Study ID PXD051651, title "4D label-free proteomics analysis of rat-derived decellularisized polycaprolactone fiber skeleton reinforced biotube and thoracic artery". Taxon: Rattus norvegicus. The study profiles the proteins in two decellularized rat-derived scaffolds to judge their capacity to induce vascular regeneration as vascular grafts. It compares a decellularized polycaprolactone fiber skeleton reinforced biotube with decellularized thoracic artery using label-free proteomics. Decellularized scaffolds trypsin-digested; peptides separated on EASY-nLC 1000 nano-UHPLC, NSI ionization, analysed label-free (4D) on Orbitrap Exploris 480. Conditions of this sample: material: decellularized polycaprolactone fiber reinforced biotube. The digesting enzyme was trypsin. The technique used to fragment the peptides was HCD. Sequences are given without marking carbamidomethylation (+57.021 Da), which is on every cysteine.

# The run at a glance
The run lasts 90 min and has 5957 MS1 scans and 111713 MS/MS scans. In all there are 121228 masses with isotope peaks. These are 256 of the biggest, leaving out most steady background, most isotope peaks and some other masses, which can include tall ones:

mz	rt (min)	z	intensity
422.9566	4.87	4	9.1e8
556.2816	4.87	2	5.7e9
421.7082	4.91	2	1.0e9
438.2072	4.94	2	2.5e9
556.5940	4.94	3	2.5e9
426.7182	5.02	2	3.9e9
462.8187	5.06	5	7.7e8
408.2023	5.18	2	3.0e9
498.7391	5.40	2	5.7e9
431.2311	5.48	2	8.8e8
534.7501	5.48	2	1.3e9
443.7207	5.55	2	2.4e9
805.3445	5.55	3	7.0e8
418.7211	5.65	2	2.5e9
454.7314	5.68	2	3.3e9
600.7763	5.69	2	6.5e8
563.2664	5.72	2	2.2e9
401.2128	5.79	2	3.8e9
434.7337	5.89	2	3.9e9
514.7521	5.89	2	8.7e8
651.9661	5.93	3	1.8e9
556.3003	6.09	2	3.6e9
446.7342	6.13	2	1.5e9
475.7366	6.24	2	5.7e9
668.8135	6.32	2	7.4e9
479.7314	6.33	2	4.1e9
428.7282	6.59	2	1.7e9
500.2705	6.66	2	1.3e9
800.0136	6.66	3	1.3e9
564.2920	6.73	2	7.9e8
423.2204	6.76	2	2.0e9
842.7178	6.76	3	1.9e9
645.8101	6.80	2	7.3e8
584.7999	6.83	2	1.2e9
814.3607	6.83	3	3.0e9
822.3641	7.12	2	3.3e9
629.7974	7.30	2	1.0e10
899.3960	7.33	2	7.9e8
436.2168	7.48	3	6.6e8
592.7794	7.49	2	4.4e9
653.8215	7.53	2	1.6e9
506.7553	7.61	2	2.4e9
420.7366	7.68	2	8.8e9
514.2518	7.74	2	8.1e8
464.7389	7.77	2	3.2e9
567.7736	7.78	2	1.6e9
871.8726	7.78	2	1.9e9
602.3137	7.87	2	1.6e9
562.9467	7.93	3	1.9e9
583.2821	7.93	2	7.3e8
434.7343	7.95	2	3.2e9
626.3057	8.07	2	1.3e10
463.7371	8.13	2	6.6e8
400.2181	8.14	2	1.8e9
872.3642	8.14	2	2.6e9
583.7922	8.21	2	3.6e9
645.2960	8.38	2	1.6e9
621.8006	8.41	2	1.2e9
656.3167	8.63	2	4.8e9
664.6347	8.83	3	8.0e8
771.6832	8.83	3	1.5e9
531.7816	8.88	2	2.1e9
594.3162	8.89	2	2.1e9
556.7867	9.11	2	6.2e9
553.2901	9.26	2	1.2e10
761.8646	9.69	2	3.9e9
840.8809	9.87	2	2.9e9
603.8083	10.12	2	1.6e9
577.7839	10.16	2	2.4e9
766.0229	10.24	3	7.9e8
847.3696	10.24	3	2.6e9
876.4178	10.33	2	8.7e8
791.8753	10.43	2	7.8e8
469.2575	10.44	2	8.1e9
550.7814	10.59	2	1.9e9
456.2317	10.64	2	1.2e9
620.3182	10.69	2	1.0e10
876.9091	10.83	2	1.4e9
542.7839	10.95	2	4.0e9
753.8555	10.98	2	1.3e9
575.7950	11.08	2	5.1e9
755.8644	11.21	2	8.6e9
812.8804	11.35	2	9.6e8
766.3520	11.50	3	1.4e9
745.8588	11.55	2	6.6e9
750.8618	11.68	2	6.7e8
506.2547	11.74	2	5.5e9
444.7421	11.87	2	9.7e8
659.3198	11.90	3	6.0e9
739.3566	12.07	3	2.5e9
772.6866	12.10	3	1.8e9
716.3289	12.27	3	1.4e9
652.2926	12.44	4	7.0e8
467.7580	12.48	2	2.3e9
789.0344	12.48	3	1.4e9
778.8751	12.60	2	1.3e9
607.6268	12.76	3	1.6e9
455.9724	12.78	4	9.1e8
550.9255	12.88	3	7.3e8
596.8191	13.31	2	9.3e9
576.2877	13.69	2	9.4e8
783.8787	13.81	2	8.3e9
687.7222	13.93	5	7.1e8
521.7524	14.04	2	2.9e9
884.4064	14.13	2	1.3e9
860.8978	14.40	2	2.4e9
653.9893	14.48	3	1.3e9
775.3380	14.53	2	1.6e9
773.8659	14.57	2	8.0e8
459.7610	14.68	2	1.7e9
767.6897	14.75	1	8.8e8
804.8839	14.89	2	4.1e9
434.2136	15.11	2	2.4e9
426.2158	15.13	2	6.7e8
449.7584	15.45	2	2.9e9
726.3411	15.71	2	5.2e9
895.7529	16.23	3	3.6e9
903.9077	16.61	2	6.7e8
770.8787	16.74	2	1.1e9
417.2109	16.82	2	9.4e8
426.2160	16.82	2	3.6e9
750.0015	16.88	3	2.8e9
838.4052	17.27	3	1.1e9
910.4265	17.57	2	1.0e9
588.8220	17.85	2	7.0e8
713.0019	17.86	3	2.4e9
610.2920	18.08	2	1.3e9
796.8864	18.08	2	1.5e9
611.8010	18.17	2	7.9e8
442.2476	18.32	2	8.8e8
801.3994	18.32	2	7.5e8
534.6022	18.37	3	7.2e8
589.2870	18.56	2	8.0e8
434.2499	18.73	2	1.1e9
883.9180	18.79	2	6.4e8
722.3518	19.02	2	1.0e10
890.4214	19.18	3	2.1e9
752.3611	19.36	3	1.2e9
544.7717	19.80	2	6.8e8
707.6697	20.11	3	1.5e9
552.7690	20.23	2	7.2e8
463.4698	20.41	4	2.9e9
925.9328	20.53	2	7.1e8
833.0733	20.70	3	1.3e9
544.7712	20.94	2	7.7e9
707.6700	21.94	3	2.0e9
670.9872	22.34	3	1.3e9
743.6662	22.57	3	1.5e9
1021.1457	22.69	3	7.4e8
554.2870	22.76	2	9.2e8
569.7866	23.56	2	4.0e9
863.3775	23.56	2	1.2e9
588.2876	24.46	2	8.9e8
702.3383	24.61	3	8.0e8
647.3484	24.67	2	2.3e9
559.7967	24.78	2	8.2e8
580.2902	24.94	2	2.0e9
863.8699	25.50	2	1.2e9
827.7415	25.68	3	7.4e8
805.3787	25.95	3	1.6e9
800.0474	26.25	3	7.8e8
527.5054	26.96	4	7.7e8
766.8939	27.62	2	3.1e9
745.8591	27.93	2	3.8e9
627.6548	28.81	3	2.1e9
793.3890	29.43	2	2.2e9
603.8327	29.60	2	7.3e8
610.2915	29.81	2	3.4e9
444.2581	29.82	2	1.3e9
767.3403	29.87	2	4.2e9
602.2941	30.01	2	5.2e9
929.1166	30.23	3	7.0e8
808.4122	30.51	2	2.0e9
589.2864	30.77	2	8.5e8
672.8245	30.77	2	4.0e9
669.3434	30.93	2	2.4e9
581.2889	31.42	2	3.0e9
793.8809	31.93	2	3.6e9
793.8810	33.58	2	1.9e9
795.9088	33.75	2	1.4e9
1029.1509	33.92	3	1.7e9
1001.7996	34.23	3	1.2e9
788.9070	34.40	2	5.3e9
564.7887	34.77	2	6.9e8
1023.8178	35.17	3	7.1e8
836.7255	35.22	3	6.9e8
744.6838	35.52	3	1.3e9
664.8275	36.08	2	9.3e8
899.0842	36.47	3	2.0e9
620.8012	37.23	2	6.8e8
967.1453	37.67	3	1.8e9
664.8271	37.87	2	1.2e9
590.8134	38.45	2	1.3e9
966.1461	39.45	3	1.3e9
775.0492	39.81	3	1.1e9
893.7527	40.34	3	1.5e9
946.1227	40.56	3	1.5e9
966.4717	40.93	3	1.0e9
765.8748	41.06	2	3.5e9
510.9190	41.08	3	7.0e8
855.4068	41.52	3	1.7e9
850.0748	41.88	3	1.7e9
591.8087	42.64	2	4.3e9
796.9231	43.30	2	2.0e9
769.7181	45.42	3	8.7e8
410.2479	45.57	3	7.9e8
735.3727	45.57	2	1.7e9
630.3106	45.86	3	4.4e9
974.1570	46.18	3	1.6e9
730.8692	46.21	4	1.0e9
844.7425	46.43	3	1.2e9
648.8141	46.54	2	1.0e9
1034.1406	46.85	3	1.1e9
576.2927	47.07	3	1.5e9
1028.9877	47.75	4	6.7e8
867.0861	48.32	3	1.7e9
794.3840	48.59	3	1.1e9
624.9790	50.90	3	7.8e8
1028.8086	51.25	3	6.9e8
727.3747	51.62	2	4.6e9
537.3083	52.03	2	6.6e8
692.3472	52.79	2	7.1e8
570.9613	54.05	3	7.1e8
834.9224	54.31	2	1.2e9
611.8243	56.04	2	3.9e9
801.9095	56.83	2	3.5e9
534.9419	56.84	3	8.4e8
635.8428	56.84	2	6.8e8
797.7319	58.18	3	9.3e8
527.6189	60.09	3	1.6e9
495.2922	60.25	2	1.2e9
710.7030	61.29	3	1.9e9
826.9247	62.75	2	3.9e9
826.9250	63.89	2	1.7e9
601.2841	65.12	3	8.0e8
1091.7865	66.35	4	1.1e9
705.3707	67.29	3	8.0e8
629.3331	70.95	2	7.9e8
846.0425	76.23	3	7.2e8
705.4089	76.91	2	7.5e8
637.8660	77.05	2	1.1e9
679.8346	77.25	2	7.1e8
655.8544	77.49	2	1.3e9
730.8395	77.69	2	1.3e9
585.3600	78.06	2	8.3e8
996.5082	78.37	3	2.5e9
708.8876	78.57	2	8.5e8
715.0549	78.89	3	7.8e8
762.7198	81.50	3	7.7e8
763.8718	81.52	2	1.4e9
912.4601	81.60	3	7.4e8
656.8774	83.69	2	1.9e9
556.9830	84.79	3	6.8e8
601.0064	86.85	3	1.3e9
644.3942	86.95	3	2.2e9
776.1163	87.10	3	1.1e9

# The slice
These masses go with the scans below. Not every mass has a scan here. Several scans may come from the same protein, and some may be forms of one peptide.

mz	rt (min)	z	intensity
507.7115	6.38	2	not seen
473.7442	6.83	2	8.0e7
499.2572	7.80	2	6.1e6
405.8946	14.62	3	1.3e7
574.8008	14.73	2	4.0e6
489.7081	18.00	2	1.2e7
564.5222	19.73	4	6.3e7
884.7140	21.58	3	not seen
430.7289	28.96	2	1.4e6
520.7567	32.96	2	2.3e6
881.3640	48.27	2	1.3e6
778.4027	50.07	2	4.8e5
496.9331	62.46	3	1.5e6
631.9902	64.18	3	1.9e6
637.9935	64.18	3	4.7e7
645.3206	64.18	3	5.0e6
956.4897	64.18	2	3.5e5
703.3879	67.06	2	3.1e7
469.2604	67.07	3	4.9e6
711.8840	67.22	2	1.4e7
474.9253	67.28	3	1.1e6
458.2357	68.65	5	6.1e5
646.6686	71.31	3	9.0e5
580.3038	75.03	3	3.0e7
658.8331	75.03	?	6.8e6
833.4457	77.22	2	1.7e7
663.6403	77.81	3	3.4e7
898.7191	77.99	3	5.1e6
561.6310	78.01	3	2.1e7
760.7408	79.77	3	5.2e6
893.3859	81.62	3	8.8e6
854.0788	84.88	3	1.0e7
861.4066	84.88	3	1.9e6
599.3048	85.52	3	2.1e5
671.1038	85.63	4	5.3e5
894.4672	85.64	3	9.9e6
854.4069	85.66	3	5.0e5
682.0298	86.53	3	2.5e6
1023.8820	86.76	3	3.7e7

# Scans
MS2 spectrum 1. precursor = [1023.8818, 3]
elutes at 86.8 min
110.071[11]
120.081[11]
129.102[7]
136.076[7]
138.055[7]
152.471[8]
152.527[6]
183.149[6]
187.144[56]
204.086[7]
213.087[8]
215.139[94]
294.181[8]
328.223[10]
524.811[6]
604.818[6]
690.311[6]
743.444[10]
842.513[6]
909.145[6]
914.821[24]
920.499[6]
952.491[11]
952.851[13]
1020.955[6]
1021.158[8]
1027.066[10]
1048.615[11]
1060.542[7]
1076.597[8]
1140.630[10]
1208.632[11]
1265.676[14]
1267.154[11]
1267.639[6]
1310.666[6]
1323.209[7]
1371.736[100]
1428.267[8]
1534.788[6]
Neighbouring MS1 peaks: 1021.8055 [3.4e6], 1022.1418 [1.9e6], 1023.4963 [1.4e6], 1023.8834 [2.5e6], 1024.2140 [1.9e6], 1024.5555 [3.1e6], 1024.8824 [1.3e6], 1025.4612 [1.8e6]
Candidates, best first:
#1 TLIPDSYQVTLRPYLTPNEQGLYIFK (90%)
Protein: Aminopeptidase N (Anpep, P15684)
Annotation: 120.081 imm F, 129.102 y1-H2O, 136.076 imm Y, 187.144 a2, 213.087 int. PD, 215.139 b2, 294.181 y2, 328.223 b3, 604.818 y10^2+, 690.311 int. PDSYQV, 1027.066 y17^2+, 1076.597 y18^2+, 1140.630 y19^2+, 1208.632 y10, 1265.676 y21^2+, 1323.209 y22^2+, 1371.736 y23^2+, 1428.267 y24^2+

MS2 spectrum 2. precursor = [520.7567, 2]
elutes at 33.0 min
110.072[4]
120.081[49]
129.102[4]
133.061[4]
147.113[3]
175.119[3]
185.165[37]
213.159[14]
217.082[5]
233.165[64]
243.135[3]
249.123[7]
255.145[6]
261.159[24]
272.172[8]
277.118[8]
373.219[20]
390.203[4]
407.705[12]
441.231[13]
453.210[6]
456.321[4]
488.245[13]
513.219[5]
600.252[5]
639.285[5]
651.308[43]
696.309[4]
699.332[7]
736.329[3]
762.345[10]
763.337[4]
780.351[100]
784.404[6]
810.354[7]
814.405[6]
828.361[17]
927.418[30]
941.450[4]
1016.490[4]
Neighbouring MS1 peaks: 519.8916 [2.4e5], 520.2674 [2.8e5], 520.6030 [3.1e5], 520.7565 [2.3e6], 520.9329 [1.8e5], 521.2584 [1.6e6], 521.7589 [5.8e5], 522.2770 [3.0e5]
Candidates, best first:
#1 LFEYDTPR (99%)
Protein: P2X purinoceptor 4 (P2rx4, P51577)
Annotation: 120.081 imm F, 175.119 y1, 217.082 int. DT, 233.165 a2, 249.123 int. FE-CO, 255.145 y2-NH3, 261.159 b2, 272.172 y2, 277.118 int. FE, 373.219 y3, 390.203 b3, 488.245 y4, 651.308 y5, 762.345 y6-H2O, 780.351 y6, 927.418 y7

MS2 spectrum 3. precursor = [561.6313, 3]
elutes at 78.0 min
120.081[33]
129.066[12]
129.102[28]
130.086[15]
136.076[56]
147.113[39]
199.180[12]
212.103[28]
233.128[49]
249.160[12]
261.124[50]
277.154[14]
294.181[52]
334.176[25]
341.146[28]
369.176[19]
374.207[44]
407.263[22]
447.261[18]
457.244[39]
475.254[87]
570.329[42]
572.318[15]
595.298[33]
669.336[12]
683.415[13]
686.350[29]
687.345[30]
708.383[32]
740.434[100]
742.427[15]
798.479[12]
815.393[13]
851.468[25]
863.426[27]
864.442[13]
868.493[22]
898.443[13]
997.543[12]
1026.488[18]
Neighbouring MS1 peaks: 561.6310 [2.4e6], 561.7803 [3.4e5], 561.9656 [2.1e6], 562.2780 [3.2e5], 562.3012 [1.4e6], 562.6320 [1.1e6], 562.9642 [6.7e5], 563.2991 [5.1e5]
Candidates, best first:
#1 PYLTPNEQGLYIFK (99%)
Protein: Aminopeptidase N (Anpep, P15684)
Annotation: 120.081 imm F, 129.102 y1-H2O, 130.086 y1-NH3, 136.076 imm Y, 147.113 y1, 212.103 int. PN, 233.128 a2, 261.124 b2, 277.154 y2-NH3, 294.181 y2, 334.176 int. GLY, 341.146 int. PNE, 374.207 b3, 407.263 y3, 447.261 a4, 457.244 b4-H2O, 475.254 b4, 570.329 y4, 683.415 y5, 686.350 b6, 740.434 y6, 815.393 b7, 851.468 y7-NH3, 868.493 y7, 997.543 y8

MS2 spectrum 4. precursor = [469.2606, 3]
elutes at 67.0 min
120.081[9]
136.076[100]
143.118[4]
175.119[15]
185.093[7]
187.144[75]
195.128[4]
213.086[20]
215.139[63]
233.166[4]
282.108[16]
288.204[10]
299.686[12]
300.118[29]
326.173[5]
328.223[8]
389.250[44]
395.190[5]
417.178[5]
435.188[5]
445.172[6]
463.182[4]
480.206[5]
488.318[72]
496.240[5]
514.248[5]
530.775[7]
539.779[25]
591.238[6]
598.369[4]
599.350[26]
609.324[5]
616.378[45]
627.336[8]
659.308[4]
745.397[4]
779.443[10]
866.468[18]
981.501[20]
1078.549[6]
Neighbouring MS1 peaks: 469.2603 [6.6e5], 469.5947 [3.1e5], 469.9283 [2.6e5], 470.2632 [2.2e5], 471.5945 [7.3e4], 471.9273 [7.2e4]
Compared with scan 1, this peptide measures about 1663.86 Da lighter. Shared peaks include scan 1's b2 and b3. Moved by the same mass, divided by the ion's charge: scan 1's y17^2+ to 195.128 (y3^2+ here).
Candidates, best first:
#1 TLIPDSYQVTLR (99%)
Protein: Aminopeptidase N (Anpep, P15684)
Annotation: 136.076 imm Y, 175.119 y1, 185.093 int. PD-CO, 187.144 a2, 195.128 y3^2+, 213.086 int. PD, 215.139 b2, 282.108 int. PDS-H2O, 288.204 y2, 299.686 y5-H2O^2+, 300.118 int. PDS, 326.173 int. IPD, 328.223 b3, 389.250 y3, 463.182 int. PDSY, 488.318 y4, 530.775 y9-H2O^2+, 539.779 y9^2+, 591.238 int. PDSYQ, 598.369 y5-H2O, 599.350 y5-NH3, 609.324 b6-H2O, 616.378 y5, 627.336 b6, 779.443 y6, 866.468 y7, 981.501 y8, 1078.549 y9

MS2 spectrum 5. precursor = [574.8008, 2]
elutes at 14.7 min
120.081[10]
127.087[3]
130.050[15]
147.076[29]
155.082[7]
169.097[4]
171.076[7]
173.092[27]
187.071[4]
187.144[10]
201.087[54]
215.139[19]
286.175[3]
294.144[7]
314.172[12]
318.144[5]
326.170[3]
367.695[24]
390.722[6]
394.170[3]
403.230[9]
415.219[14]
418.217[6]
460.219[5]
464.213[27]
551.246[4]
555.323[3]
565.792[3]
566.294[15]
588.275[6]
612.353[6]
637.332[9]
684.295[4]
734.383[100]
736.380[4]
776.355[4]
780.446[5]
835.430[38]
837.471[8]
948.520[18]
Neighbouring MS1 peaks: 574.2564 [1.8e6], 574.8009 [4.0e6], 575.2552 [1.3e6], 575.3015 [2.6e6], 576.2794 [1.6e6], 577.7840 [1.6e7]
Candidates, best first:
#1 AEITPAYGAQK (99%)
Protein: Growth hormone-inducible transmembrane protein (Ghitm, Q5XIA8)
Annotation: 169.097 int. PA, 173.092 a2, 187.144 int. IT-CO, 201.087 b2, 215.139 int. IT, 286.175 a3, 314.172 b3, 367.695 y7^2+, 403.230 y4, 415.219 b4, 418.217 y8^2+, 460.219 int. PAYGA, 565.792 parent-H2O^2+, 566.294 y5, 588.275 int. PAYGAQ, 637.332 y6, 734.383 y7, 835.430 y8, 948.520 y9

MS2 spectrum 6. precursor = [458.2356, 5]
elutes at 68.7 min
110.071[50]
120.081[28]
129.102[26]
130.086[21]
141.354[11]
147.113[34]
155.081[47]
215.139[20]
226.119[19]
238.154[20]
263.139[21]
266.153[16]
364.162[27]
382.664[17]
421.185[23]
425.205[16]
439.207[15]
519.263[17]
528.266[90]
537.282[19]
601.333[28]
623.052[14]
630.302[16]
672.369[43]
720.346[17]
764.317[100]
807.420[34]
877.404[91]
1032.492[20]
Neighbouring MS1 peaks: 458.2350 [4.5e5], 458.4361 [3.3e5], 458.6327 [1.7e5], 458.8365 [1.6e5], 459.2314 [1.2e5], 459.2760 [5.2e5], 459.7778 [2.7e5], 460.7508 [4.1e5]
Candidates, best first: unidentified

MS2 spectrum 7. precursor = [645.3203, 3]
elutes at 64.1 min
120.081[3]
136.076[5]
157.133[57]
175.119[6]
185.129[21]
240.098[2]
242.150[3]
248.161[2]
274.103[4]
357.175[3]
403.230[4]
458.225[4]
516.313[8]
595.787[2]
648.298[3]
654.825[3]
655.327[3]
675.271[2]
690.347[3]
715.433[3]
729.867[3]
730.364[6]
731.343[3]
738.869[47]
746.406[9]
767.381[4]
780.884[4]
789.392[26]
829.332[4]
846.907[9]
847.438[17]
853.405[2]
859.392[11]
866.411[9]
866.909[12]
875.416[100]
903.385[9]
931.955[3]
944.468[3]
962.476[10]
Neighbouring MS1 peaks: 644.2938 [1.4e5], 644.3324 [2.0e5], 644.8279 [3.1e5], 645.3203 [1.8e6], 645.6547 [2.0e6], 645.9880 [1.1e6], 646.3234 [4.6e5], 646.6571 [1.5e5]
Candidates, best first: no confident match

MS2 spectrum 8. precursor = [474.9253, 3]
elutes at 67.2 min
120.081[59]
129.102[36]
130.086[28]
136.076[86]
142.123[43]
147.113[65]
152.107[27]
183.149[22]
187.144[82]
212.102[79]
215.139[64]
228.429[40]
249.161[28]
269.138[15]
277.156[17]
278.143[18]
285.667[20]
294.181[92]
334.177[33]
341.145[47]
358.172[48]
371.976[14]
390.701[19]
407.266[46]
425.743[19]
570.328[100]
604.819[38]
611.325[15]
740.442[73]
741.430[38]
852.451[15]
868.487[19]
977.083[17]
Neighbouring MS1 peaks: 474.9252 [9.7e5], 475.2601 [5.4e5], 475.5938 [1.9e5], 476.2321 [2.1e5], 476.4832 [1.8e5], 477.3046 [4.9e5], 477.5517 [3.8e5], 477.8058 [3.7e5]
Compared with scan 3, this peptide measures about 260.12 Da lighter. The peaks in common include that scan's y1, y2, y3, y4, y6 and y7. Shifted by that mass: that scan's b4 to 215.139 (b2 here).
Candidates, best first:
#1 LTPNEQGLYIFK (99%)
Protein: Aminopeptidase N (Anpep, P15684)
Annotation: 120.081 imm F, 129.102 y1-H2O, 130.086 y1-NH3, 136.076 imm Y, 147.113 y1, 187.144 a2, 212.102 int. PN, 215.139 b2, 277.156 y2-NH3, 285.667 y4^2+, 294.181 y2, 334.177 int. GLY, 341.145 int. PNE, 407.266 y3, 570.328 y4, 604.819 y10^2+, 740.442 y6, 868.487 y7

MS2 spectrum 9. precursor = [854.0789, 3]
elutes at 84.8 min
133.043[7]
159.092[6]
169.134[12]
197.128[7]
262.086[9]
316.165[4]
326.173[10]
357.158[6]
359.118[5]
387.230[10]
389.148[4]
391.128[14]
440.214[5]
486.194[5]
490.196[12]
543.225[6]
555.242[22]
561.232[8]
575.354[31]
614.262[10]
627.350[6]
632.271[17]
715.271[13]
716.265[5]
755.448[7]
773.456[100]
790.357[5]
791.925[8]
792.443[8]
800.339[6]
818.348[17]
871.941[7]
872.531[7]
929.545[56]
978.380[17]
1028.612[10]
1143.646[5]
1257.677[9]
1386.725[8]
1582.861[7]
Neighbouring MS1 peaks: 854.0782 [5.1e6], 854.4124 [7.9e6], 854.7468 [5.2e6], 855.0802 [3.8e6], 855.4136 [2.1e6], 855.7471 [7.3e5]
Candidates, best first:
#1 TCEVAAWCPVENDVGVPTPAFLK (99%)
Protein: P2X purinoceptor 4 (P2rx4, P51577)
Annotation: 133.043 imm C(cam), 159.092 imm W, 169.134 int. PV-CO, 197.128 int. PV, 262.086 b2, 316.165 int. PAF, 326.173 int. PVE, 357.158 int. CPV, 359.118 int. END, 387.230 y7^2+, 389.148 int. CEV, 391.128 b3, 440.214 int. PVEN, 490.196 b4, 543.225 b5-H2O, 555.242 int. PVEND, 561.232 b5, 575.354 y5, 614.262 b6-H2O, 627.350 int. PTPAFL, 632.271 b6, 755.448 y7-H2O, 773.456 y7, 790.357 a7, 791.925 y15^2+, 800.339 b7-H2O, 818.348 b7, 871.941 y16^2+, 929.545 y9, 978.380 b8, 1028.612 y10, 1143.646 y11, 1257.677 y12, 1386.725 y13

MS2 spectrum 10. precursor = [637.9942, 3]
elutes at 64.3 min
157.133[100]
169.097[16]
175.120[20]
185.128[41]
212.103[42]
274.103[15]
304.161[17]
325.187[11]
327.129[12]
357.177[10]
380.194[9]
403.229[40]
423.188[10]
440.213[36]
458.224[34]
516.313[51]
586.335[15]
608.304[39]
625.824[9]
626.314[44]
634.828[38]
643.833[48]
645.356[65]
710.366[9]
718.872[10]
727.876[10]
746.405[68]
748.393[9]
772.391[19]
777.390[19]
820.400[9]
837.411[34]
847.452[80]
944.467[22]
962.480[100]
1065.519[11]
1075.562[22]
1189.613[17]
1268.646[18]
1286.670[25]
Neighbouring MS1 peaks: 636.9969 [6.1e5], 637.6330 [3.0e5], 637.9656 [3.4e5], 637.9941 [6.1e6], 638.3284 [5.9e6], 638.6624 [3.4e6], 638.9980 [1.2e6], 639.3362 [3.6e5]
Candidates, best first:
#1 ALGDTPAPNIDTTELVER (99%)
Protein: Aminopeptidase N (Anpep, P15684)
Annotation: 157.133 a2, 169.097 int. PA, 175.120 y1, 185.128 b2, 212.103 int. PN, 274.103 int. GDT, 304.161 y2, 325.187 int. PNI, 357.177 b4, 380.194 int. PAPN, 403.229 y3, 440.213 b5-H2O, 458.224 b5, 516.313 y4, 608.304 b7-H2O, 626.314 b7, 634.828 y11-H2O^2+, 643.833 y11^2+, 645.356 y5, 718.872 y13-H2O^2+, 727.876 y13^2+, 746.405 y6, 837.411 b9, 847.452 y7, 944.467 y8-H2O, 962.480 y8, 1065.519 b11, 1075.562 y9, 1189.613 y10, 1268.646 y11-H2O

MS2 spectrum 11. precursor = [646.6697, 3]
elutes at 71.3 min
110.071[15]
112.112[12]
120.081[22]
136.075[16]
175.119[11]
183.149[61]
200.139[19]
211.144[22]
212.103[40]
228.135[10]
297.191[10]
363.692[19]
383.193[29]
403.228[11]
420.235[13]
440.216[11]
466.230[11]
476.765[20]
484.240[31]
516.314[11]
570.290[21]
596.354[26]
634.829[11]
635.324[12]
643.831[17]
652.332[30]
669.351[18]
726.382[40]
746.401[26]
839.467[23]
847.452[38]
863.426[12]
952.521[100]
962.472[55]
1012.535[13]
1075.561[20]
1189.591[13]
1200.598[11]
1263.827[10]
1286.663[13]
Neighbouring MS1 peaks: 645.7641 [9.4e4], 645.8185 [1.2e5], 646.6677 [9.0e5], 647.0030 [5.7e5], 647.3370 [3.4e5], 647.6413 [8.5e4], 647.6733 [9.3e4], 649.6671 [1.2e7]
Relative to scan 10, the neutral mass is about 26.03 Da heavier. The peaks in common include scan 10's y1, y3, y4, y6, y7, y8, y9 and y11^2+. Moved by the same mass: that scan's b5 to 484.240, b7 to 652.332, b9 to 863.426.
Candidates, best first:
#1 [+26.0157]-ALGDTPAPNIDTTELVER (85%)
#2 none of these (15%)
Protein: Aminopeptidase N (Anpep, P15684)
Annotation: 175.119 y1, 183.149 a2, 200.139 int. NI-CO, 211.144 b2, 212.103 int. PN, 228.135 int. NI, 383.193 b4, 403.228 y3, 440.216 int. PNID, 466.230 b5-H2O, 484.240 b5, 516.314 y4, 634.829 y11-H2O^2+, 635.324 y11-NH3^2+, 643.831 y11^2+, 652.332 b7, 746.401 y6, 847.452 y7, 863.426 b9, 962.472 y8, 1075.561 y9, 1286.663 y11

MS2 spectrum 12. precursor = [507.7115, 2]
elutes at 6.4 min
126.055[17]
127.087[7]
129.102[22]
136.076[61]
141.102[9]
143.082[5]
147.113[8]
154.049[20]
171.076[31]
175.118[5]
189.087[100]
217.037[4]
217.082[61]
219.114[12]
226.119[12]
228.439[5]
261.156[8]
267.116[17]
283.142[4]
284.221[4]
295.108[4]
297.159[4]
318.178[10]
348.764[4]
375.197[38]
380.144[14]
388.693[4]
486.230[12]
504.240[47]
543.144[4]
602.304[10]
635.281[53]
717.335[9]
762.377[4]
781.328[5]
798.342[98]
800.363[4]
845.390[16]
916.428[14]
Candidates, best first:
#1 SEYMEGGNK (99%)
Protein: Aminopeptidase N (Anpep, P15684)
Annotation: 129.102 y1-H2O, 136.076 imm Y, 147.113 y1, 189.087 a2, 217.082 b2, 261.156 y2, 267.116 int. YM-CO, 295.108 int. YM, 318.178 y3, 375.197 y4, 380.144 b3, 486.230 y5-H2O, 504.240 y5, 635.281 y6, 798.342 y7

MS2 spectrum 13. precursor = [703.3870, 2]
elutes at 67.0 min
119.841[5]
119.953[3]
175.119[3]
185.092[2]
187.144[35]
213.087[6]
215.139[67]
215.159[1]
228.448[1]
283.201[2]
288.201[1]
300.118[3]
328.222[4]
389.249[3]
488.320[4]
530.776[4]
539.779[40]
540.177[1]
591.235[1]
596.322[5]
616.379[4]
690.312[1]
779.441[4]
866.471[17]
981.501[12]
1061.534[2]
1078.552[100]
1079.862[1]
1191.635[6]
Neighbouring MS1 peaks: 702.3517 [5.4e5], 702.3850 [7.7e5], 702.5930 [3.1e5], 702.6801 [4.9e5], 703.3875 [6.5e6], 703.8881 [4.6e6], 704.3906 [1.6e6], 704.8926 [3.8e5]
Same neutral mass as scan 4, in a different charge state and at about the same time. Recurring here: scan 4's y3, y4, y5, y6, y7, y8, y9 and y9^2+.
Candidates, best first:
#1 TLIPDSYQVTLR (99%)
Protein: Aminopeptidase N (Anpep, P15684)
Annotation: 175.119 y1, 185.092 int. PD-CO, 187.144 a2, 213.087 int. PD, 215.139 b2, 288.201 y2, 300.118 int. PDS, 328.222 b3, 389.249 y3, 488.320 y4, 530.776 y9-H2O^2+, 539.779 y9^2+, 596.322 y10^2+, 616.379 y5, 690.312 int. PDSYQV, 779.441 y6, 866.471 y7, 981.501 y8, 1061.534 y9-NH3, 1078.552 y9, 1191.635 y10

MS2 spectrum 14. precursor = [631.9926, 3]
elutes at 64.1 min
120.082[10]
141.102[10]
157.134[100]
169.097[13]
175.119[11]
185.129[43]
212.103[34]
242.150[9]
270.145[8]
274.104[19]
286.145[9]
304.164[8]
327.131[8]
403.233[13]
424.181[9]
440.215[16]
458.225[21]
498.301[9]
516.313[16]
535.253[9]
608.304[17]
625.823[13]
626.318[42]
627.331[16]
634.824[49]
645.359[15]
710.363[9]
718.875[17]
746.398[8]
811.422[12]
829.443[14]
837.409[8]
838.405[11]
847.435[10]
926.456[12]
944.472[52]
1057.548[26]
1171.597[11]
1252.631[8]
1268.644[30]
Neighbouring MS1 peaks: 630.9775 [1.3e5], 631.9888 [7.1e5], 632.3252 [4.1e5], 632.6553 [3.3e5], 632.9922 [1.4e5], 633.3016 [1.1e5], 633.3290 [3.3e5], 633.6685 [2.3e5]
Relative to scan 10, this peptide measures about 18.00 Da lighter. Recurring here: scan 10's b7, b9, y1, y2, y3, y4, y5 and y6. Shifted by that mass, divided by the ion's charge: scan 10's y7 to 829.443, y8 to 944.472, y9 to 1057.548, y10 to 1171.597, y11^2+ to 634.824.
Candidates, best first:
#1 ALGDTPAPNIDT[-18.0106]TELVER (80%)
#2 ALGDTPAPNIDTT[-18.0106]ELVER (5%)
The site of the modification is ambiguous.
Protein: Aminopeptidase N (Anpep, P15684)
Annotation (best match): 141.102 int. PA-CO, 157.134 a2, 169.097 int. PA, 175.119 y1, 185.129 b2, 212.103 int. PN, 242.150 b3, 270.145 int. TPA, 274.104 int. GDT, 304.164 y2, 403.233 y3, 440.215 b5-H2O, 458.225 b5, 498.301 y4-H2O, 516.313 y4, 608.304 b7-H2O, 625.823 y11-H2O^2+, 626.318 b7, 634.824 y11^2+, 645.359 y5, 710.363 y13-NH3^2+, 718.875 y13^2+, 746.398 y6, 811.422 y7-H2O, 829.443 y7, 837.409 b9, 926.456 y8-H2O, 944.472 y8, 1057.548 y9, 1171.597 y10, 1268.644 y11

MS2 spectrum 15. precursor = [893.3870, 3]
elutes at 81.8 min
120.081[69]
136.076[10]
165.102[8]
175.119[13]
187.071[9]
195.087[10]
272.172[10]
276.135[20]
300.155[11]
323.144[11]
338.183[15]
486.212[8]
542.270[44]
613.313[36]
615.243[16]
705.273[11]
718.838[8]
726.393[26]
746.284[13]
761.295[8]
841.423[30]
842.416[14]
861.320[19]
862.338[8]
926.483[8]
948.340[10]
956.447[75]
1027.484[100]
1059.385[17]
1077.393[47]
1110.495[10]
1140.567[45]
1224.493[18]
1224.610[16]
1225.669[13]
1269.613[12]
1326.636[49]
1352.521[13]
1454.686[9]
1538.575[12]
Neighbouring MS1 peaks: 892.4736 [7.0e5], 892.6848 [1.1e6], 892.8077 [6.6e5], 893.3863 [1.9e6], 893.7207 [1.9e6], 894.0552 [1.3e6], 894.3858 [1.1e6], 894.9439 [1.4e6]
Candidates, best first:
#1 GHQYEMDSEFQGELADDLAGFYR (99%)
Protein: Aminopeptidase N (Anpep, P15684)
Annotation: 120.081 imm F, 136.076 imm Y, 175.119 y1, 187.071 int. GE, 195.087 b2, 276.135 int. FQ, 300.155 int. GEL, 323.144 b3, 338.183 y2, 486.212 b4, 542.270 y4, 613.313 y5, 615.243 b5, 705.273 b12^2+, 718.838 y13-H2O^2+, 726.393 y6, 746.284 b6, 841.423 y7, 861.320 b7, 948.340 b8, 956.447 y8, 1027.484 y9, 1059.385 b9-H2O, 1077.393 b9, 1140.567 y10, 1269.613 y11, 1326.636 y12, 1352.521 b11, 1454.686 y13, 1538.575 b13

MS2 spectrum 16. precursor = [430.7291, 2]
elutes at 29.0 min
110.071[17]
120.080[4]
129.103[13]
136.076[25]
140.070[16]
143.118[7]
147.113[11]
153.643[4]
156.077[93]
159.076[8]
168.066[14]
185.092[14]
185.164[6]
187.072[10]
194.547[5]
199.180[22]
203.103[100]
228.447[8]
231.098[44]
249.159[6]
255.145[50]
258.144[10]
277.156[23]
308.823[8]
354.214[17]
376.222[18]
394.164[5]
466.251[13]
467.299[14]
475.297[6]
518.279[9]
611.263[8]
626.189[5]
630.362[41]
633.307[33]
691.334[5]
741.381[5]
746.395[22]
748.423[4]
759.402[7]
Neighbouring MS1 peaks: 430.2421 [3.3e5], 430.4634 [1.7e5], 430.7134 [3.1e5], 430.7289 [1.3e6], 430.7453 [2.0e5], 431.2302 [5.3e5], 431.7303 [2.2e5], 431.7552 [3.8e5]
Candidates, best first:
#1 TEYLVVH (99%)
Protein: Aminopeptidase N (Anpep, P15684)
Annotation: 110.071 imm H, 136.076 imm Y, 156.077 y1, 203.103 a2, 231.098 b2, 249.159 int. YL-CO, 255.145 y2, 277.156 int. YL, 354.214 y3, 376.222 int. YLV, 394.164 b3, 467.299 y4, 630.362 y5, 759.402 y6

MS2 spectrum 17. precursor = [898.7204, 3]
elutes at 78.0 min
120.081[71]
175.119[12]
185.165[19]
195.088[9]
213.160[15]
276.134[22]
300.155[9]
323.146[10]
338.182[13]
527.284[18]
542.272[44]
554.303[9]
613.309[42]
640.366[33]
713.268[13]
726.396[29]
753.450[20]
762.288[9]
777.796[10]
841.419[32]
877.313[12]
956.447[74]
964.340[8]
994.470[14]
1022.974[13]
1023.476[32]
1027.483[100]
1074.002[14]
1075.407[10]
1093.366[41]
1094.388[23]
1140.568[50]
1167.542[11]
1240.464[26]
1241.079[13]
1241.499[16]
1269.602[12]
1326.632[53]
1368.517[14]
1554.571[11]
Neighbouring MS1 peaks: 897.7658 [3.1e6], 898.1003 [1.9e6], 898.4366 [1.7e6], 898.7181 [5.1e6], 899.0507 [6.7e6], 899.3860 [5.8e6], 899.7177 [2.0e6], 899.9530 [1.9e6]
Relative to scan 15, this peptide measures about 16.00 Da heavier. Recurring here: scan 15's y5, y6, y7, y8, y9, y10, y11 and y12. Shifted by that mass, divided by the ion's charge: that scan's b6 to 762.288, b7 to 877.313, b8 to 964.340, b11 to 1368.517, b12^2+ to 713.268.
Candidates, best first:
#1 GHQYEM[+15.9949]DSEFQGELADDLAGFYR (99%)
Protein: Aminopeptidase N (Anpep, P15684)
Annotation: 120.081 imm F, 175.119 y1, 195.088 b2, 276.134 int. FQ, 300.155 int. GEL, 323.146 b3, 338.182 y2, 542.272 y4, 613.309 y5, 713.268 b12^2+, 726.396 y6, 762.288 b6, 777.796 b13^2+, 841.419 y7, 877.313 b7, 956.447 y8, 964.340 b8, 1027.483 y9, 1140.568 y10, 1240.464 b10, 1269.602 y11, 1326.632 y12, 1368.517 b11, 1554.571 b13

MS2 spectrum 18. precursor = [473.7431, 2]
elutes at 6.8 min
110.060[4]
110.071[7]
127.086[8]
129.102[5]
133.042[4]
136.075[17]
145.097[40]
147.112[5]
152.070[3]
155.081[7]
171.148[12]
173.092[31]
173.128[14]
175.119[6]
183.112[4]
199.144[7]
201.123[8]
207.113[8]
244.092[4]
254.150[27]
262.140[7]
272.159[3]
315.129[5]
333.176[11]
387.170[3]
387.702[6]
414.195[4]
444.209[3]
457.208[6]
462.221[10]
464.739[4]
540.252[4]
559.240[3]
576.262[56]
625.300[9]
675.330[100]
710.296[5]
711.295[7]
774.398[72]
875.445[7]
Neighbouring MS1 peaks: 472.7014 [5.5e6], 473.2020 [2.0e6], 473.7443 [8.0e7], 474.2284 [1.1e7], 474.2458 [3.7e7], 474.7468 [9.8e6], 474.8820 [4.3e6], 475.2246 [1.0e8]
Candidates, best first:
#1 ATVVNEADK (99%)
Protein: a variant or close relative of Aminopeptidase N (Anpep, P15684)
Annotation: 129.102 y1-H2O, 145.097 a2, 147.112 y1, 155.081 b2-H2O, 171.148 int. VV-CO, 173.092 b2, 173.128 int. TV-CO, 183.112 int. TV-H2O, 199.144 int. VV, 201.123 int. TV, 244.092 int. NE, 254.150 b3-H2O, 262.140 y2, 272.159 b3, 315.129 int. NEA, 333.176 y3, 387.702 y7^2+, 414.195 int. VNEA, 444.209 y4-H2O, 462.221 y4, 464.739 parent-H2O^2+, 559.240 y5-NH3, 576.262 y5, 675.330 y6, 774.398 y7, 875.445 y8

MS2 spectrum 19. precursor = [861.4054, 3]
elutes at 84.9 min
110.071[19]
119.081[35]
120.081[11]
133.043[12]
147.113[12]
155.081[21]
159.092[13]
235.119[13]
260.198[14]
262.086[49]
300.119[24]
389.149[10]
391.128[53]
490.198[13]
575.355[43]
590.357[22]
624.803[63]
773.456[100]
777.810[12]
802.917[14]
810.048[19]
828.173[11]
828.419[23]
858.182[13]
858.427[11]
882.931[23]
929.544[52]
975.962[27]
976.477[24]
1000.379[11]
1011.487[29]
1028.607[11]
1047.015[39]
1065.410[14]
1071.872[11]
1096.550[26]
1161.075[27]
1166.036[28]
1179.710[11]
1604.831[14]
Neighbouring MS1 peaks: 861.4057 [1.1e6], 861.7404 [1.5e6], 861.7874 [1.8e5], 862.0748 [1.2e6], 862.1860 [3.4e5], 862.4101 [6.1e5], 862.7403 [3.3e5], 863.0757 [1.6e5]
Relative to scan 9, this peptide measures about 21.98 Da heavier. Shared peaks include scan 9's b2, b3, b4, y5, y7, y9 and y10. Moved by the same mass, divided by the ion's charge: scan 9's y15^2+ to 802.917, y16^2+ to 882.931.
Candidates, best first:
#1 TCEVAAWCPVENDVGVPTPAFLK and a sodium ion in place of a proton (+21.982 Da), position not fixed by the fragments (90%)
Protein: P2X purinoceptor 4 (P2rx4, P51577)
Annotation: 120.081 imm F, 133.043 imm C(cam), 147.113 y1, 159.092 imm W, 260.198 y2, 262.086 b2, 389.149 int. CEV, 391.128 b3, 490.198 b4, 575.355 y5, 773.456 y7, 802.917 y15^2+, 882.931 y16^2+, 929.544 y9, 975.962 y17^2+, 1011.487 y18^2+, 1028.607 y10, 1047.015 y19^2+, 1096.550 y20^2+, 1161.075 y21^2+, 1604.831 y15

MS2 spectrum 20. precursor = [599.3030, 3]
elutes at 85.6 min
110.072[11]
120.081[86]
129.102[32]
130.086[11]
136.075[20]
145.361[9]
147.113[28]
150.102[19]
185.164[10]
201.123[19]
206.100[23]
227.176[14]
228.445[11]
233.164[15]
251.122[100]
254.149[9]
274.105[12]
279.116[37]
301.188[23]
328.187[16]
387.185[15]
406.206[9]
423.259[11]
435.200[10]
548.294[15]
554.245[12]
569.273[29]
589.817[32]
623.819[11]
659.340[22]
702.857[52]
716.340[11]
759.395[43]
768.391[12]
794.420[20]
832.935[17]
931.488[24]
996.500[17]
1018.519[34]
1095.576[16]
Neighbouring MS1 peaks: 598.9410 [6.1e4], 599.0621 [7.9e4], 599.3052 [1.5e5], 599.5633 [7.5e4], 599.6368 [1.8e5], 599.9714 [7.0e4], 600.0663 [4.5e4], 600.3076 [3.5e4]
Candidates, best first:
#1 MFLSADISHLEEYLK (99%)
Protein: hyaluronoglucosaminidase (Cemip2, A0A0G2JZA7)
Annotation: 110.072 imm H, 120.081 imm F, 129.102 y1-H2O, 130.086 y1-NH3, 136.075 imm Y, 147.113 y1, 201.123 int. LS, 251.122 a2, 274.105 int. SAD, 279.116 b2, 387.185 int. LSAD, 423.259 y3, 623.819 y10^2+, 659.340 y11^2+, 702.857 y12^2+, 759.395 y13^2+, 794.420 y6, 832.935 y14^2+, 931.488 y7, 1018.519 y8

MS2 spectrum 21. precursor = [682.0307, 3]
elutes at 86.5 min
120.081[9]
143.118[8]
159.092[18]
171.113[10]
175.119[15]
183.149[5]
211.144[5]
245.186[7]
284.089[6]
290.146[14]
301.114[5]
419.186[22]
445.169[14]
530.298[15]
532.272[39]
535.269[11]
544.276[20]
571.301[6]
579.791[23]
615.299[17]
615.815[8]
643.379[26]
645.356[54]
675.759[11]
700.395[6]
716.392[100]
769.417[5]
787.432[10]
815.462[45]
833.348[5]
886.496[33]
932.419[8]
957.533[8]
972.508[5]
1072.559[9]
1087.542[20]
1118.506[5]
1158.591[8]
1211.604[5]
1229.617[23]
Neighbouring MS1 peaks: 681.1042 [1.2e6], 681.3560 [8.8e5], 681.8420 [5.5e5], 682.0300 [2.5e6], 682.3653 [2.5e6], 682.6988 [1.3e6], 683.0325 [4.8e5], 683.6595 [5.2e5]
Candidates, best first:
#1 LPFTALGSGQDAAVALLEDR (98%)
Protein: Proteasome subunit beta type-10 (Psmb10, Q4KM35)
Annotation: 120.081 imm F, 143.118 int. LG-CO, 171.113 int. LG, 175.119 y1, 183.149 a2, 211.144 b2, 290.146 y2, 301.114 int. GQD, 419.186 y3, 530.298 b5, 532.272 y4, 643.379 b6, 645.356 y5, 700.395 b7, 716.392 y6, 769.417 b8-H2O, 787.432 b8, 815.462 y7, 886.496 y8, 957.533 y9, 972.508 b10, 1072.559 y10, 1087.542 b11, 1158.591 b12, 1211.604 b13-H2O, 1229.617 b13

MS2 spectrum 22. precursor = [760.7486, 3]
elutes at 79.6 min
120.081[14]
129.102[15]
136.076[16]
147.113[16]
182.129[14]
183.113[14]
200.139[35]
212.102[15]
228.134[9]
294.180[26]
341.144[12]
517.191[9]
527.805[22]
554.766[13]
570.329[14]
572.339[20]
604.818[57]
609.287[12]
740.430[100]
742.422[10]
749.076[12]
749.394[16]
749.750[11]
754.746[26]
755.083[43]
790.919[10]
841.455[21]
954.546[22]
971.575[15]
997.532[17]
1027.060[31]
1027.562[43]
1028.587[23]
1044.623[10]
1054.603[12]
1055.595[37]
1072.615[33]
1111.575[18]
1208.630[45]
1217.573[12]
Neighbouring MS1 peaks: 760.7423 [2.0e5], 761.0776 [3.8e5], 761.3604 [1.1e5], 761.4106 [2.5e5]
Compared with scan 3, the neutral mass is about 597.35 Da heavier. Shared peaks include scan 3's y1, y2, y4, y6 and y8. Shifted by that mass: scan 3's b3 to 971.575 (b8 here), b4 to 1072.615 (b9 here).
Candidates, best first:
#1 QVTLRPYLTPNEQGLYIFK (99%)
Protein: Aminopeptidase N (Anpep, P15684)
Annotation: 120.081 imm F, 129.102 y1-H2O, 136.076 imm Y, 147.113 y1, 200.139 a2, 212.102 int. PN, 228.134 b2, 294.180 y2, 341.144 int. PNE, 527.805 b9-H2O^2+, 570.329 y4, 604.818 y10^2+, 740.430 y6, 754.746 parent-H2O^3+, 755.083 parent-NH3^3+, 841.455 b7-NH3, 954.546 b8-NH3, 971.575 b8, 997.532 y8, 1027.060 y17^2+, 1027.562 y17^2+ 13C, 1044.623 a9, 1054.603 b9-H2O, 1055.595 b9-NH3, 1072.615 b9, 1111.575 y9, 1208.630 y10

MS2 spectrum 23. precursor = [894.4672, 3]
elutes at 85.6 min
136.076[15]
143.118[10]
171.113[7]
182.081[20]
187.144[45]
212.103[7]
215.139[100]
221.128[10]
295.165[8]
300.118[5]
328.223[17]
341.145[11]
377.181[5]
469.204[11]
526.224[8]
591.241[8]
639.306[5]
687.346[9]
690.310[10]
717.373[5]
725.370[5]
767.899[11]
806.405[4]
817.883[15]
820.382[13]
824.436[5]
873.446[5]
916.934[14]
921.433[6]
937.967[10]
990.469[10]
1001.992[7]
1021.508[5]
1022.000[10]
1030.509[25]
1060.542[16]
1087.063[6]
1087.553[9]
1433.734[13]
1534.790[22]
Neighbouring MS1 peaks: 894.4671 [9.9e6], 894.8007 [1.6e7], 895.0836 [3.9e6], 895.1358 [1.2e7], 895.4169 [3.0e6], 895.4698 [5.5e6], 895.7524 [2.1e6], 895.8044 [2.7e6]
Relative to scan 1, this peptide measures about 388.24 Da lighter. Recurring here: that scan's b2 and b3. Shifted by that mass: that scan's y10 to 820.382 (y7 here).
Candidates, best first:
#1 TLIPDSYQVTLRPYLTPNEQGLY (90%)
Protein: Aminopeptidase N (Anpep, P15684)
Annotation: 136.076 imm Y, 143.118 int. GL-CO, 171.113 int. GL, 182.081 y1, 187.144 a2, 212.103 int. PN, 215.139 b2, 295.165 y2, 300.118 int. PDS, 328.223 b3, 341.145 int. PNE, 469.204 int. PNEQ, 526.224 int. PNEQG, 591.241 int. PDSYQ, 639.306 int. PNEQGL, 690.310 int. PDSYQV, 820.382 y7, 824.436 b14^2+, 921.433 y8

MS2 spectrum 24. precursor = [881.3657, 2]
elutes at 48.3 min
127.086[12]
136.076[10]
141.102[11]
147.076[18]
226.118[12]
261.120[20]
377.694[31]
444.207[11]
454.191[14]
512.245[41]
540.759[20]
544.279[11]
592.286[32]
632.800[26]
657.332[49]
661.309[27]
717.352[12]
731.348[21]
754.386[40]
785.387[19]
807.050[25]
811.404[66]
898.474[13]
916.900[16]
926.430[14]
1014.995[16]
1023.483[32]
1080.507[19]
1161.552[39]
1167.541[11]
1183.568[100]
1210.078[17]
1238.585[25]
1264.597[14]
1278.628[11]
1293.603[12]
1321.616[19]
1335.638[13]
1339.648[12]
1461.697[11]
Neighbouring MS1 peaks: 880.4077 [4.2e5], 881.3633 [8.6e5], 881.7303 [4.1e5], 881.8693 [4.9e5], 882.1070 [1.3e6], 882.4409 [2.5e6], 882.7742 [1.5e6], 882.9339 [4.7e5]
Candidates, best first:
#1 YVEDYEQGLSGEMNQ (60%)
#2 none of these (40%)
Protein: P2X purinoceptor 4 (P2rx4, P51577), if the peptide is right
Annotation: 136.076 imm Y, 147.076 y1, 261.120 y2

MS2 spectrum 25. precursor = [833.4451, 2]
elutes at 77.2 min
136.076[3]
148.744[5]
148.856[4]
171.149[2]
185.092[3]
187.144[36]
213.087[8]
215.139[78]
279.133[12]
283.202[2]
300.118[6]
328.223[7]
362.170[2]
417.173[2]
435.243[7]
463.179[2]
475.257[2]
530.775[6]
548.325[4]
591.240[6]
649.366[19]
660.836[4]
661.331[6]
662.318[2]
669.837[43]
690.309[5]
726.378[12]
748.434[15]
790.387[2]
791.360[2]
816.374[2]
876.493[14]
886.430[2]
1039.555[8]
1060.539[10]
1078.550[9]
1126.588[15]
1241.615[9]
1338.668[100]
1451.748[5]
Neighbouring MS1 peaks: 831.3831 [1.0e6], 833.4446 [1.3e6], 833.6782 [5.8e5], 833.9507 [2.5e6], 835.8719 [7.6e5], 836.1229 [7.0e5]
Against scan 4, the neutral mass is about 260.12 Da heavier. Shared peaks include that scan's b2 and b3. Moved by the same mass: scan 4's y3 to 649.366 (y5 here), y4 to 748.434 (y6 here), y5 to 876.493 (y7 here), y6 to 1039.555 (y8 here), y7 to 1126.588 (y9 here).
Candidates, best first:
#1 TLIPDSYQVTLRPY (99%)
Protein: Aminopeptidase N (Anpep, P15684)
Annotation: 136.076 imm Y, 185.092 int. PD-CO, 187.144 a2, 213.087 int. PD, 215.139 b2, 279.133 y2, 300.118 int. PDS, 328.223 b3, 463.179 int. PDSY, 591.240 int. PDSYQ, 649.366 y5, 660.836 y11-H2O^2+, 669.837 y11^2+, 690.309 int. PDSYQV, 726.378 y12^2+, 748.434 y6, 876.493 y7, 1039.555 y8, 1126.588 y9, 1241.615 y10, 1338.668 y11, 1451.748 y12

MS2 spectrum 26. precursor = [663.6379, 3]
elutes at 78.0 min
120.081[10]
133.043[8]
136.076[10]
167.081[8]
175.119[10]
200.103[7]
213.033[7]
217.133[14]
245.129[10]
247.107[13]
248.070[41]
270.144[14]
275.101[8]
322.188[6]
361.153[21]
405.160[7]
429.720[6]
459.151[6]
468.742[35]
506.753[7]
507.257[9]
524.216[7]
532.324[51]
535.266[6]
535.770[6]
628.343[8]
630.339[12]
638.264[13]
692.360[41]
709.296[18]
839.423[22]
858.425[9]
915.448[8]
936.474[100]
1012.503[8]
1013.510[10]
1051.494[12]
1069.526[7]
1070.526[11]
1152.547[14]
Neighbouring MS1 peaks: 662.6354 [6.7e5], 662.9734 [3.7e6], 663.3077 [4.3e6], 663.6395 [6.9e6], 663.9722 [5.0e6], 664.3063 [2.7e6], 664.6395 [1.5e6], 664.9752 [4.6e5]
Candidates, best first:
#1 SCIYNAQTDPFCPIFR (99%)
Protein: P2X purinoceptor 4 (P2rx4, P51577)
Annotation: 120.081 imm F, 133.043 imm C(cam), 136.076 imm Y, 175.119 y1, 200.103 int. AQ, 217.133 int. PF-CO, 245.129 int. PF, 248.070 b2, 322.188 y2, 361.153 b3, 405.160 int. PFC, 468.742 y7^2+, 524.216 b4, 532.324 y4, 638.264 b5, 692.360 y5, 709.296 b6, 839.423 y6, 936.474 y7, 1051.494 y8, 1152.547 y9

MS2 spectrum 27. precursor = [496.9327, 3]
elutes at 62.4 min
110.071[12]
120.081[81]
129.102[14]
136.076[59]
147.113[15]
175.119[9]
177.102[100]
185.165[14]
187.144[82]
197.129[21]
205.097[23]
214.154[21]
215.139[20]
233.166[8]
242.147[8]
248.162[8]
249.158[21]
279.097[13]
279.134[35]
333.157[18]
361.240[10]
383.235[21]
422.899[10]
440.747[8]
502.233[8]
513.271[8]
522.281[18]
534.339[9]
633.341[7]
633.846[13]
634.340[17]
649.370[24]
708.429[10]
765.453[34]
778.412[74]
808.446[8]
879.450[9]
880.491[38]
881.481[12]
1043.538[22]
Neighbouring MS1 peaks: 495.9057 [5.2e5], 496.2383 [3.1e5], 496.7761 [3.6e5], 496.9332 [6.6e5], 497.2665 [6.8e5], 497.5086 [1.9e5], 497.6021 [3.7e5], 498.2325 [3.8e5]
Candidates, best first:
#1 GFQIYDGPIHLTK (99%)
Protein: hyaluronoglucosaminidase (Cemip2, A0A0G2JZA7)
Annotation: 110.071 imm H, 120.081 imm F, 129.102 y1-H2O, 136.076 imm Y, 147.113 y1, 177.102 a2, 187.144 int. LT-CO, 197.129 int. LT-H2O, 205.097 b2, 215.139 int. LT, 248.162 y2, 279.097 int. YD, 333.157 b3, 361.240 y3, 383.235 y7^2+, 440.747 y8^2+, 513.271 y9-H2O^2+, 522.281 y9^2+, 633.846 y11-H2O^2+, 634.340 y11-NH3^2+, 708.429 y6, 765.453 y7, 880.491 y8, 1043.538 y9

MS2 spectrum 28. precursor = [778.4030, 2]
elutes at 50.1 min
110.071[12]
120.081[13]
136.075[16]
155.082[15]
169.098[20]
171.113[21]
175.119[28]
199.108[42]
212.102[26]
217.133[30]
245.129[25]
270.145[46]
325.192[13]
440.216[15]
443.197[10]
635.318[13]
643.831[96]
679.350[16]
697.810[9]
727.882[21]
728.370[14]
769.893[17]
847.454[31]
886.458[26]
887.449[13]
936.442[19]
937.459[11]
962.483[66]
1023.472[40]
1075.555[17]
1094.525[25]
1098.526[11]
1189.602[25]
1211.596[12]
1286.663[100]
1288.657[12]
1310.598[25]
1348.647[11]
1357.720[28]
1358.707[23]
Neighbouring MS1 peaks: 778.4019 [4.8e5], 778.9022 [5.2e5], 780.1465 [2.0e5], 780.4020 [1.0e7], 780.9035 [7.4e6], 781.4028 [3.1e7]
Against scan 10, the neutral mass is about 356.17 Da lighter. The peaks in common include scan 10's y1, y7, y8, y9, y10, y11^2+ and y13^2+. Shifted by that mass: that scan's b7 to 270.145 (b3 here).
Candidates, best first:
#1 TPAPNIDTTELVER (99%)
Protein: Aminopeptidase N (Anpep, P15684)
Annotation: 169.098 int. PA, 171.113 a2, 175.119 y1, 199.108 b2, 212.102 int. PN, 270.145 b3, 440.216 int. PNID, 635.318 y11-NH3^2+, 643.831 y11^2+, 679.350 y12^2+, 727.882 y13^2+, 769.893 parent-NH3^2+, 847.454 y7, 962.483 y8, 1023.472 b10-NH3, 1075.555 y9, 1189.602 y10, 1286.663 y11, 1357.720 y12

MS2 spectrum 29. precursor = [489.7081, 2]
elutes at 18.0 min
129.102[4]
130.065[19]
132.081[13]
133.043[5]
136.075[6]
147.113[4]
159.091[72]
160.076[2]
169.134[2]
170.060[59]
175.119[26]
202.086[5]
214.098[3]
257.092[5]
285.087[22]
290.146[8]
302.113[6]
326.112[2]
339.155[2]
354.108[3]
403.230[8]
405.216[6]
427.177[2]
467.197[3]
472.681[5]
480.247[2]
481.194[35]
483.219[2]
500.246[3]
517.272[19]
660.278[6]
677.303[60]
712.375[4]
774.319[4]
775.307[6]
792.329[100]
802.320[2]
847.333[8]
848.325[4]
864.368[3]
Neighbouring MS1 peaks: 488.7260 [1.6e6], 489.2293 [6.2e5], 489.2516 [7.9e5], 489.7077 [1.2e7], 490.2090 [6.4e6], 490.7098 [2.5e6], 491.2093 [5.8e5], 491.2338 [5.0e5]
Candidates, best first:
#1 WDCNLDR (99%)
Protein: P2X purinoceptor 4 (P2rx4, P51577)
Annotation: 133.043 imm C(cam), 159.091 imm W, 175.119 y1, 290.146 y2, 302.113 b2, 339.155 y5^2+, 403.230 y3, 481.194 parent-NH3^2+, 500.246 y4-NH3, 517.272 y4, 660.278 y5-NH3, 677.303 y5, 774.319 y6-H2O, 775.307 y6-NH3, 792.329 y6

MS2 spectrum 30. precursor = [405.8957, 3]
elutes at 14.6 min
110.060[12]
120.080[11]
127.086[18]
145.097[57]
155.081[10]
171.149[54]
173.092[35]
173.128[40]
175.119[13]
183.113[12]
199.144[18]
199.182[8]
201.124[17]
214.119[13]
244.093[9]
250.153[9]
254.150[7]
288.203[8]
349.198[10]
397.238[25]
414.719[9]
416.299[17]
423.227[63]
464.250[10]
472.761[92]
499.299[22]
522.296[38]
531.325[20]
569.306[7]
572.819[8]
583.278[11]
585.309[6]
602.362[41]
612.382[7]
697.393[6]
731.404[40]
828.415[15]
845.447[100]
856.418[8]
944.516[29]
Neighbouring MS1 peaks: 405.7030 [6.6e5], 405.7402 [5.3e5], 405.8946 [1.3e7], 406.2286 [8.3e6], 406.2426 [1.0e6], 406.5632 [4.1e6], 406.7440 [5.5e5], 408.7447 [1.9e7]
Compared with scan 18, the neutral mass is about 269.19 Da heavier. Shared peaks include scan 18's b2. Shifted by that mass: scan 18's y1 to 416.299 (y3 here), y2 to 531.325 (y4 here), y3 to 602.362 (y5 here), y4 to 731.404 (y6 here), y5 to 845.447 (y7 here).
Candidates, best first:
#1 ATVVNEADKLR (99%)
Protein: a variant or close relative of Aminopeptidase N (Anpep, P15684)
Annotation: 145.097 a2, 155.081 b2-H2O, 171.149 int. VV-CO, 173.092 b2, 173.128 int. TV-CO, 175.119 y1, 183.113 int. TV-H2O, 199.144 int. VV, 201.124 int. TV, 214.119 int. VN, 244.093 int. NE, 254.150 b3-H2O, 288.203 y2, 414.719 y7-NH3^2+, 416.299 y3, 423.227 y7^2+, 464.250 y8-NH3^2+, 472.761 y8^2+, 522.296 y9^2+, 531.325 y4, 572.819 y10^2+, 602.362 y5, 731.404 y6, 828.415 y7-NH3, 845.447 y7, 944.516 y8

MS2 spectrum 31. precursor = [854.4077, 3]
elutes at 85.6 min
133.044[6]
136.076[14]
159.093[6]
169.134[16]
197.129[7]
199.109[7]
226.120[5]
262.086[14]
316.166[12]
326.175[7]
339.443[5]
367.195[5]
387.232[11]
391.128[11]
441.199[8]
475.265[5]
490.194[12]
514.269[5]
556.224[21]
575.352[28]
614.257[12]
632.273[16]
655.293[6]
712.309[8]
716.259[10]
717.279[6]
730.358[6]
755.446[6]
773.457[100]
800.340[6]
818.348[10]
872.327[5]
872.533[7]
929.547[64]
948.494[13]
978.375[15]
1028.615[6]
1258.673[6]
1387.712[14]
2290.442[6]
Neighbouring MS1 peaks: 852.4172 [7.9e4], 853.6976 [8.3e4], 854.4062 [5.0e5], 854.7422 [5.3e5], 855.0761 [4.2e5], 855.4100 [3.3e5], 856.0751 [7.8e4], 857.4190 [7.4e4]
Compared with scan 9, this peptide measures about 0.99 Da heavier. Recurring here: that scan's b6, b7, b8, y5, y7, y7^2+, y9 and y10. Moved by the same mass: that scan's y12 to 1258.673, y13 to 1387.712.
Candidates, best first:
#1 TCEVAAWCPVEN[+0.9840]DVGVPTPAFLK (90%)
Protein: P2X purinoceptor 4 (P2rx4, P51577)
Annotation: 133.044 imm C(cam), 159.093 imm W, 169.134 int. PV-CO, 197.129 int. PV, 199.109 int. PT, 262.086 b2, 316.166 int. PAF, 367.195 int. PTPA, 387.232 y7^2+, 391.128 b3, 441.199 int. PVEN[+0.9840], 490.194 b4, 514.269 int. PTPAF, 556.224 int. PVEN[+0.9840]D, 575.352 y5, 614.257 b6-H2O, 632.273 b6, 655.293 int. PVEN[+0.9840]DV, 755.446 y7-H2O, 773.457 y7, 800.340 b7-H2O, 818.348 b7, 872.533 y8, 929.547 y9, 978.375 b8, 1028.615 y10, 1258.673 y12, 1387.712 y13

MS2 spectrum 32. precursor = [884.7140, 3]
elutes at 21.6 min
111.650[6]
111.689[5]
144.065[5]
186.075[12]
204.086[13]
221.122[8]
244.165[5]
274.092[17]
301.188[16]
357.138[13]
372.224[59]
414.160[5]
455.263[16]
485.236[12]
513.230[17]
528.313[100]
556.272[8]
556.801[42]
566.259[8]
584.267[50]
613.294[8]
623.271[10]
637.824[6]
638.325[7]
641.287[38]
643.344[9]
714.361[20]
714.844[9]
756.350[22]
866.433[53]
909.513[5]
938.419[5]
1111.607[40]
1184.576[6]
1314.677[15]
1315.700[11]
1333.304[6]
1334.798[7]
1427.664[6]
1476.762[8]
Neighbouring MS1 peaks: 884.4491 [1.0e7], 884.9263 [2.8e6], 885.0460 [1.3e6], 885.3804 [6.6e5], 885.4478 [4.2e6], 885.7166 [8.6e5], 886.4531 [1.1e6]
Candidates, best first:
#1 TSICNSDADCTPGSVDTHSSGVATGR (60%)
#2 none of these (40%)
Protein: P2X purinoceptor 4 (P2rx4, P51577), if the peptide is right
Annotation: 714.361 y15^2+, 756.350 y16-NH3^2+, 1427.664 y15

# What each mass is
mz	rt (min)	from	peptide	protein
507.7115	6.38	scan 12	SEYMEGGNK	Anpep
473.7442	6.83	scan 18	ATVVNEADK	a variant or close relative of Anpep
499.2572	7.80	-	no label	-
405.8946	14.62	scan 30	ATVVNEADKLR	a variant or close relative of Anpep
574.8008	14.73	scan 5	AEITPAYGAQK	Ghitm
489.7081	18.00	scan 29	WDCNLDR	P2rx4
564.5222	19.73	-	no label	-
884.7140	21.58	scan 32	TSICNSDADCTPGSVDTHSSGVATGR (uncertain)	P2rx4, if the peptide is right
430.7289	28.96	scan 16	TEYLVVH	Anpep
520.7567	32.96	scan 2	LFEYDTPR	P2rx4
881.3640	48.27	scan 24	YVEDYEQGLSGEMNQ (uncertain)	P2rx4, if the peptide is right
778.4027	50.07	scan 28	TPAPNIDTTELVER	Anpep
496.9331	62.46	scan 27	GFQIYDGPIHLTK	Cemip2
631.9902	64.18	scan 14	ALGDTPAPNIDT[-18.0106]TELVER (site uncertain)	Anpep
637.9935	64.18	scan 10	ALGDTPAPNIDTTELVER	Anpep
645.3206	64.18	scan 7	no label	-
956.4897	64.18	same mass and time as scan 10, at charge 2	ALGDTPAPNIDTTELVER	Anpep
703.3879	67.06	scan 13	TLIPDSYQVTLR	Anpep
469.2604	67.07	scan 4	TLIPDSYQVTLR	Anpep
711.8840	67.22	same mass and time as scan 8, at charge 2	LTPNEQGLYIFK	Anpep
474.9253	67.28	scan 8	LTPNEQGLYIFK	Anpep
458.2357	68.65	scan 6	no label	-
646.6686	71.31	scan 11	[+26.0157]-ALGDTPAPNIDTTELVER	Anpep
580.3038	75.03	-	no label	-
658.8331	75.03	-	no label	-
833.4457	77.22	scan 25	TLIPDSYQVTLRPY	Anpep
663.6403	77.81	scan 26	SCIYNAQTDPFCPIFR	P2rx4
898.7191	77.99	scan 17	GHQYEM[+15.9949]DSEFQGELADDLAGFYR	Anpep
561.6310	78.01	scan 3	PYLTPNEQGLYIFK	Anpep
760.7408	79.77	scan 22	QVTLRPYLTPNEQGLYIFK	Anpep
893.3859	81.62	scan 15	GHQYEMDSEFQGELADDLAGFYR	Anpep
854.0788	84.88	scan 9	TCEVAAWCPVENDVGVPTPAFLK	P2rx4
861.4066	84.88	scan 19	TCEVAAWCPVENDVGVPTPAFLK + a sodium ion in place of a proton (+21.982 Da) (site open)	P2rx4
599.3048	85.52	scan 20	MFLSADISHLEEYLK	Cemip2
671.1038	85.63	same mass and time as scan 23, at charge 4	TLIPDSYQVTLRPYLTPNEQGLY	Anpep
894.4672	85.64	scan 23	TLIPDSYQVTLRPYLTPNEQGLY	Anpep
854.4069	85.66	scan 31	TCEVAAWCPVEN[+0.9840]DVGVPTPAFLK	P2rx4
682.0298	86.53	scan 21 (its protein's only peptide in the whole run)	LPFTALGSGQDAAVALLEDR	Psmb10 (rests on one peptide)
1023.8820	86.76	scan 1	TLIPDSYQVTLRPYLTPNEQGLYIFK	Anpep

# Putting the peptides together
- Scans 1, 3, 4, 8, 10, 11, 12, 13, 14, 15, 16, 17, 18, 22, 23, 25, 28 and 30: 14 peptides of Aminopeptidase N (Anpep, P15684) or of its close relatives.
- Scans 2, 9, 19, 26, 29 and 31: 4 peptides of P2X purinoceptor 4 (P2rx4, P51577). These scans cover residues 12-19, 158-180, 216-231 and 259-265 of its 388 residues. Scans 24 and 32 may belong here too.
- Scans 20 and 27: 2 peptides of hyaluronoglucosaminidase (Cemip2, A0A0G2JZA7). These scans cover residues 870-882 and 1264-1278 of its 1383 residues.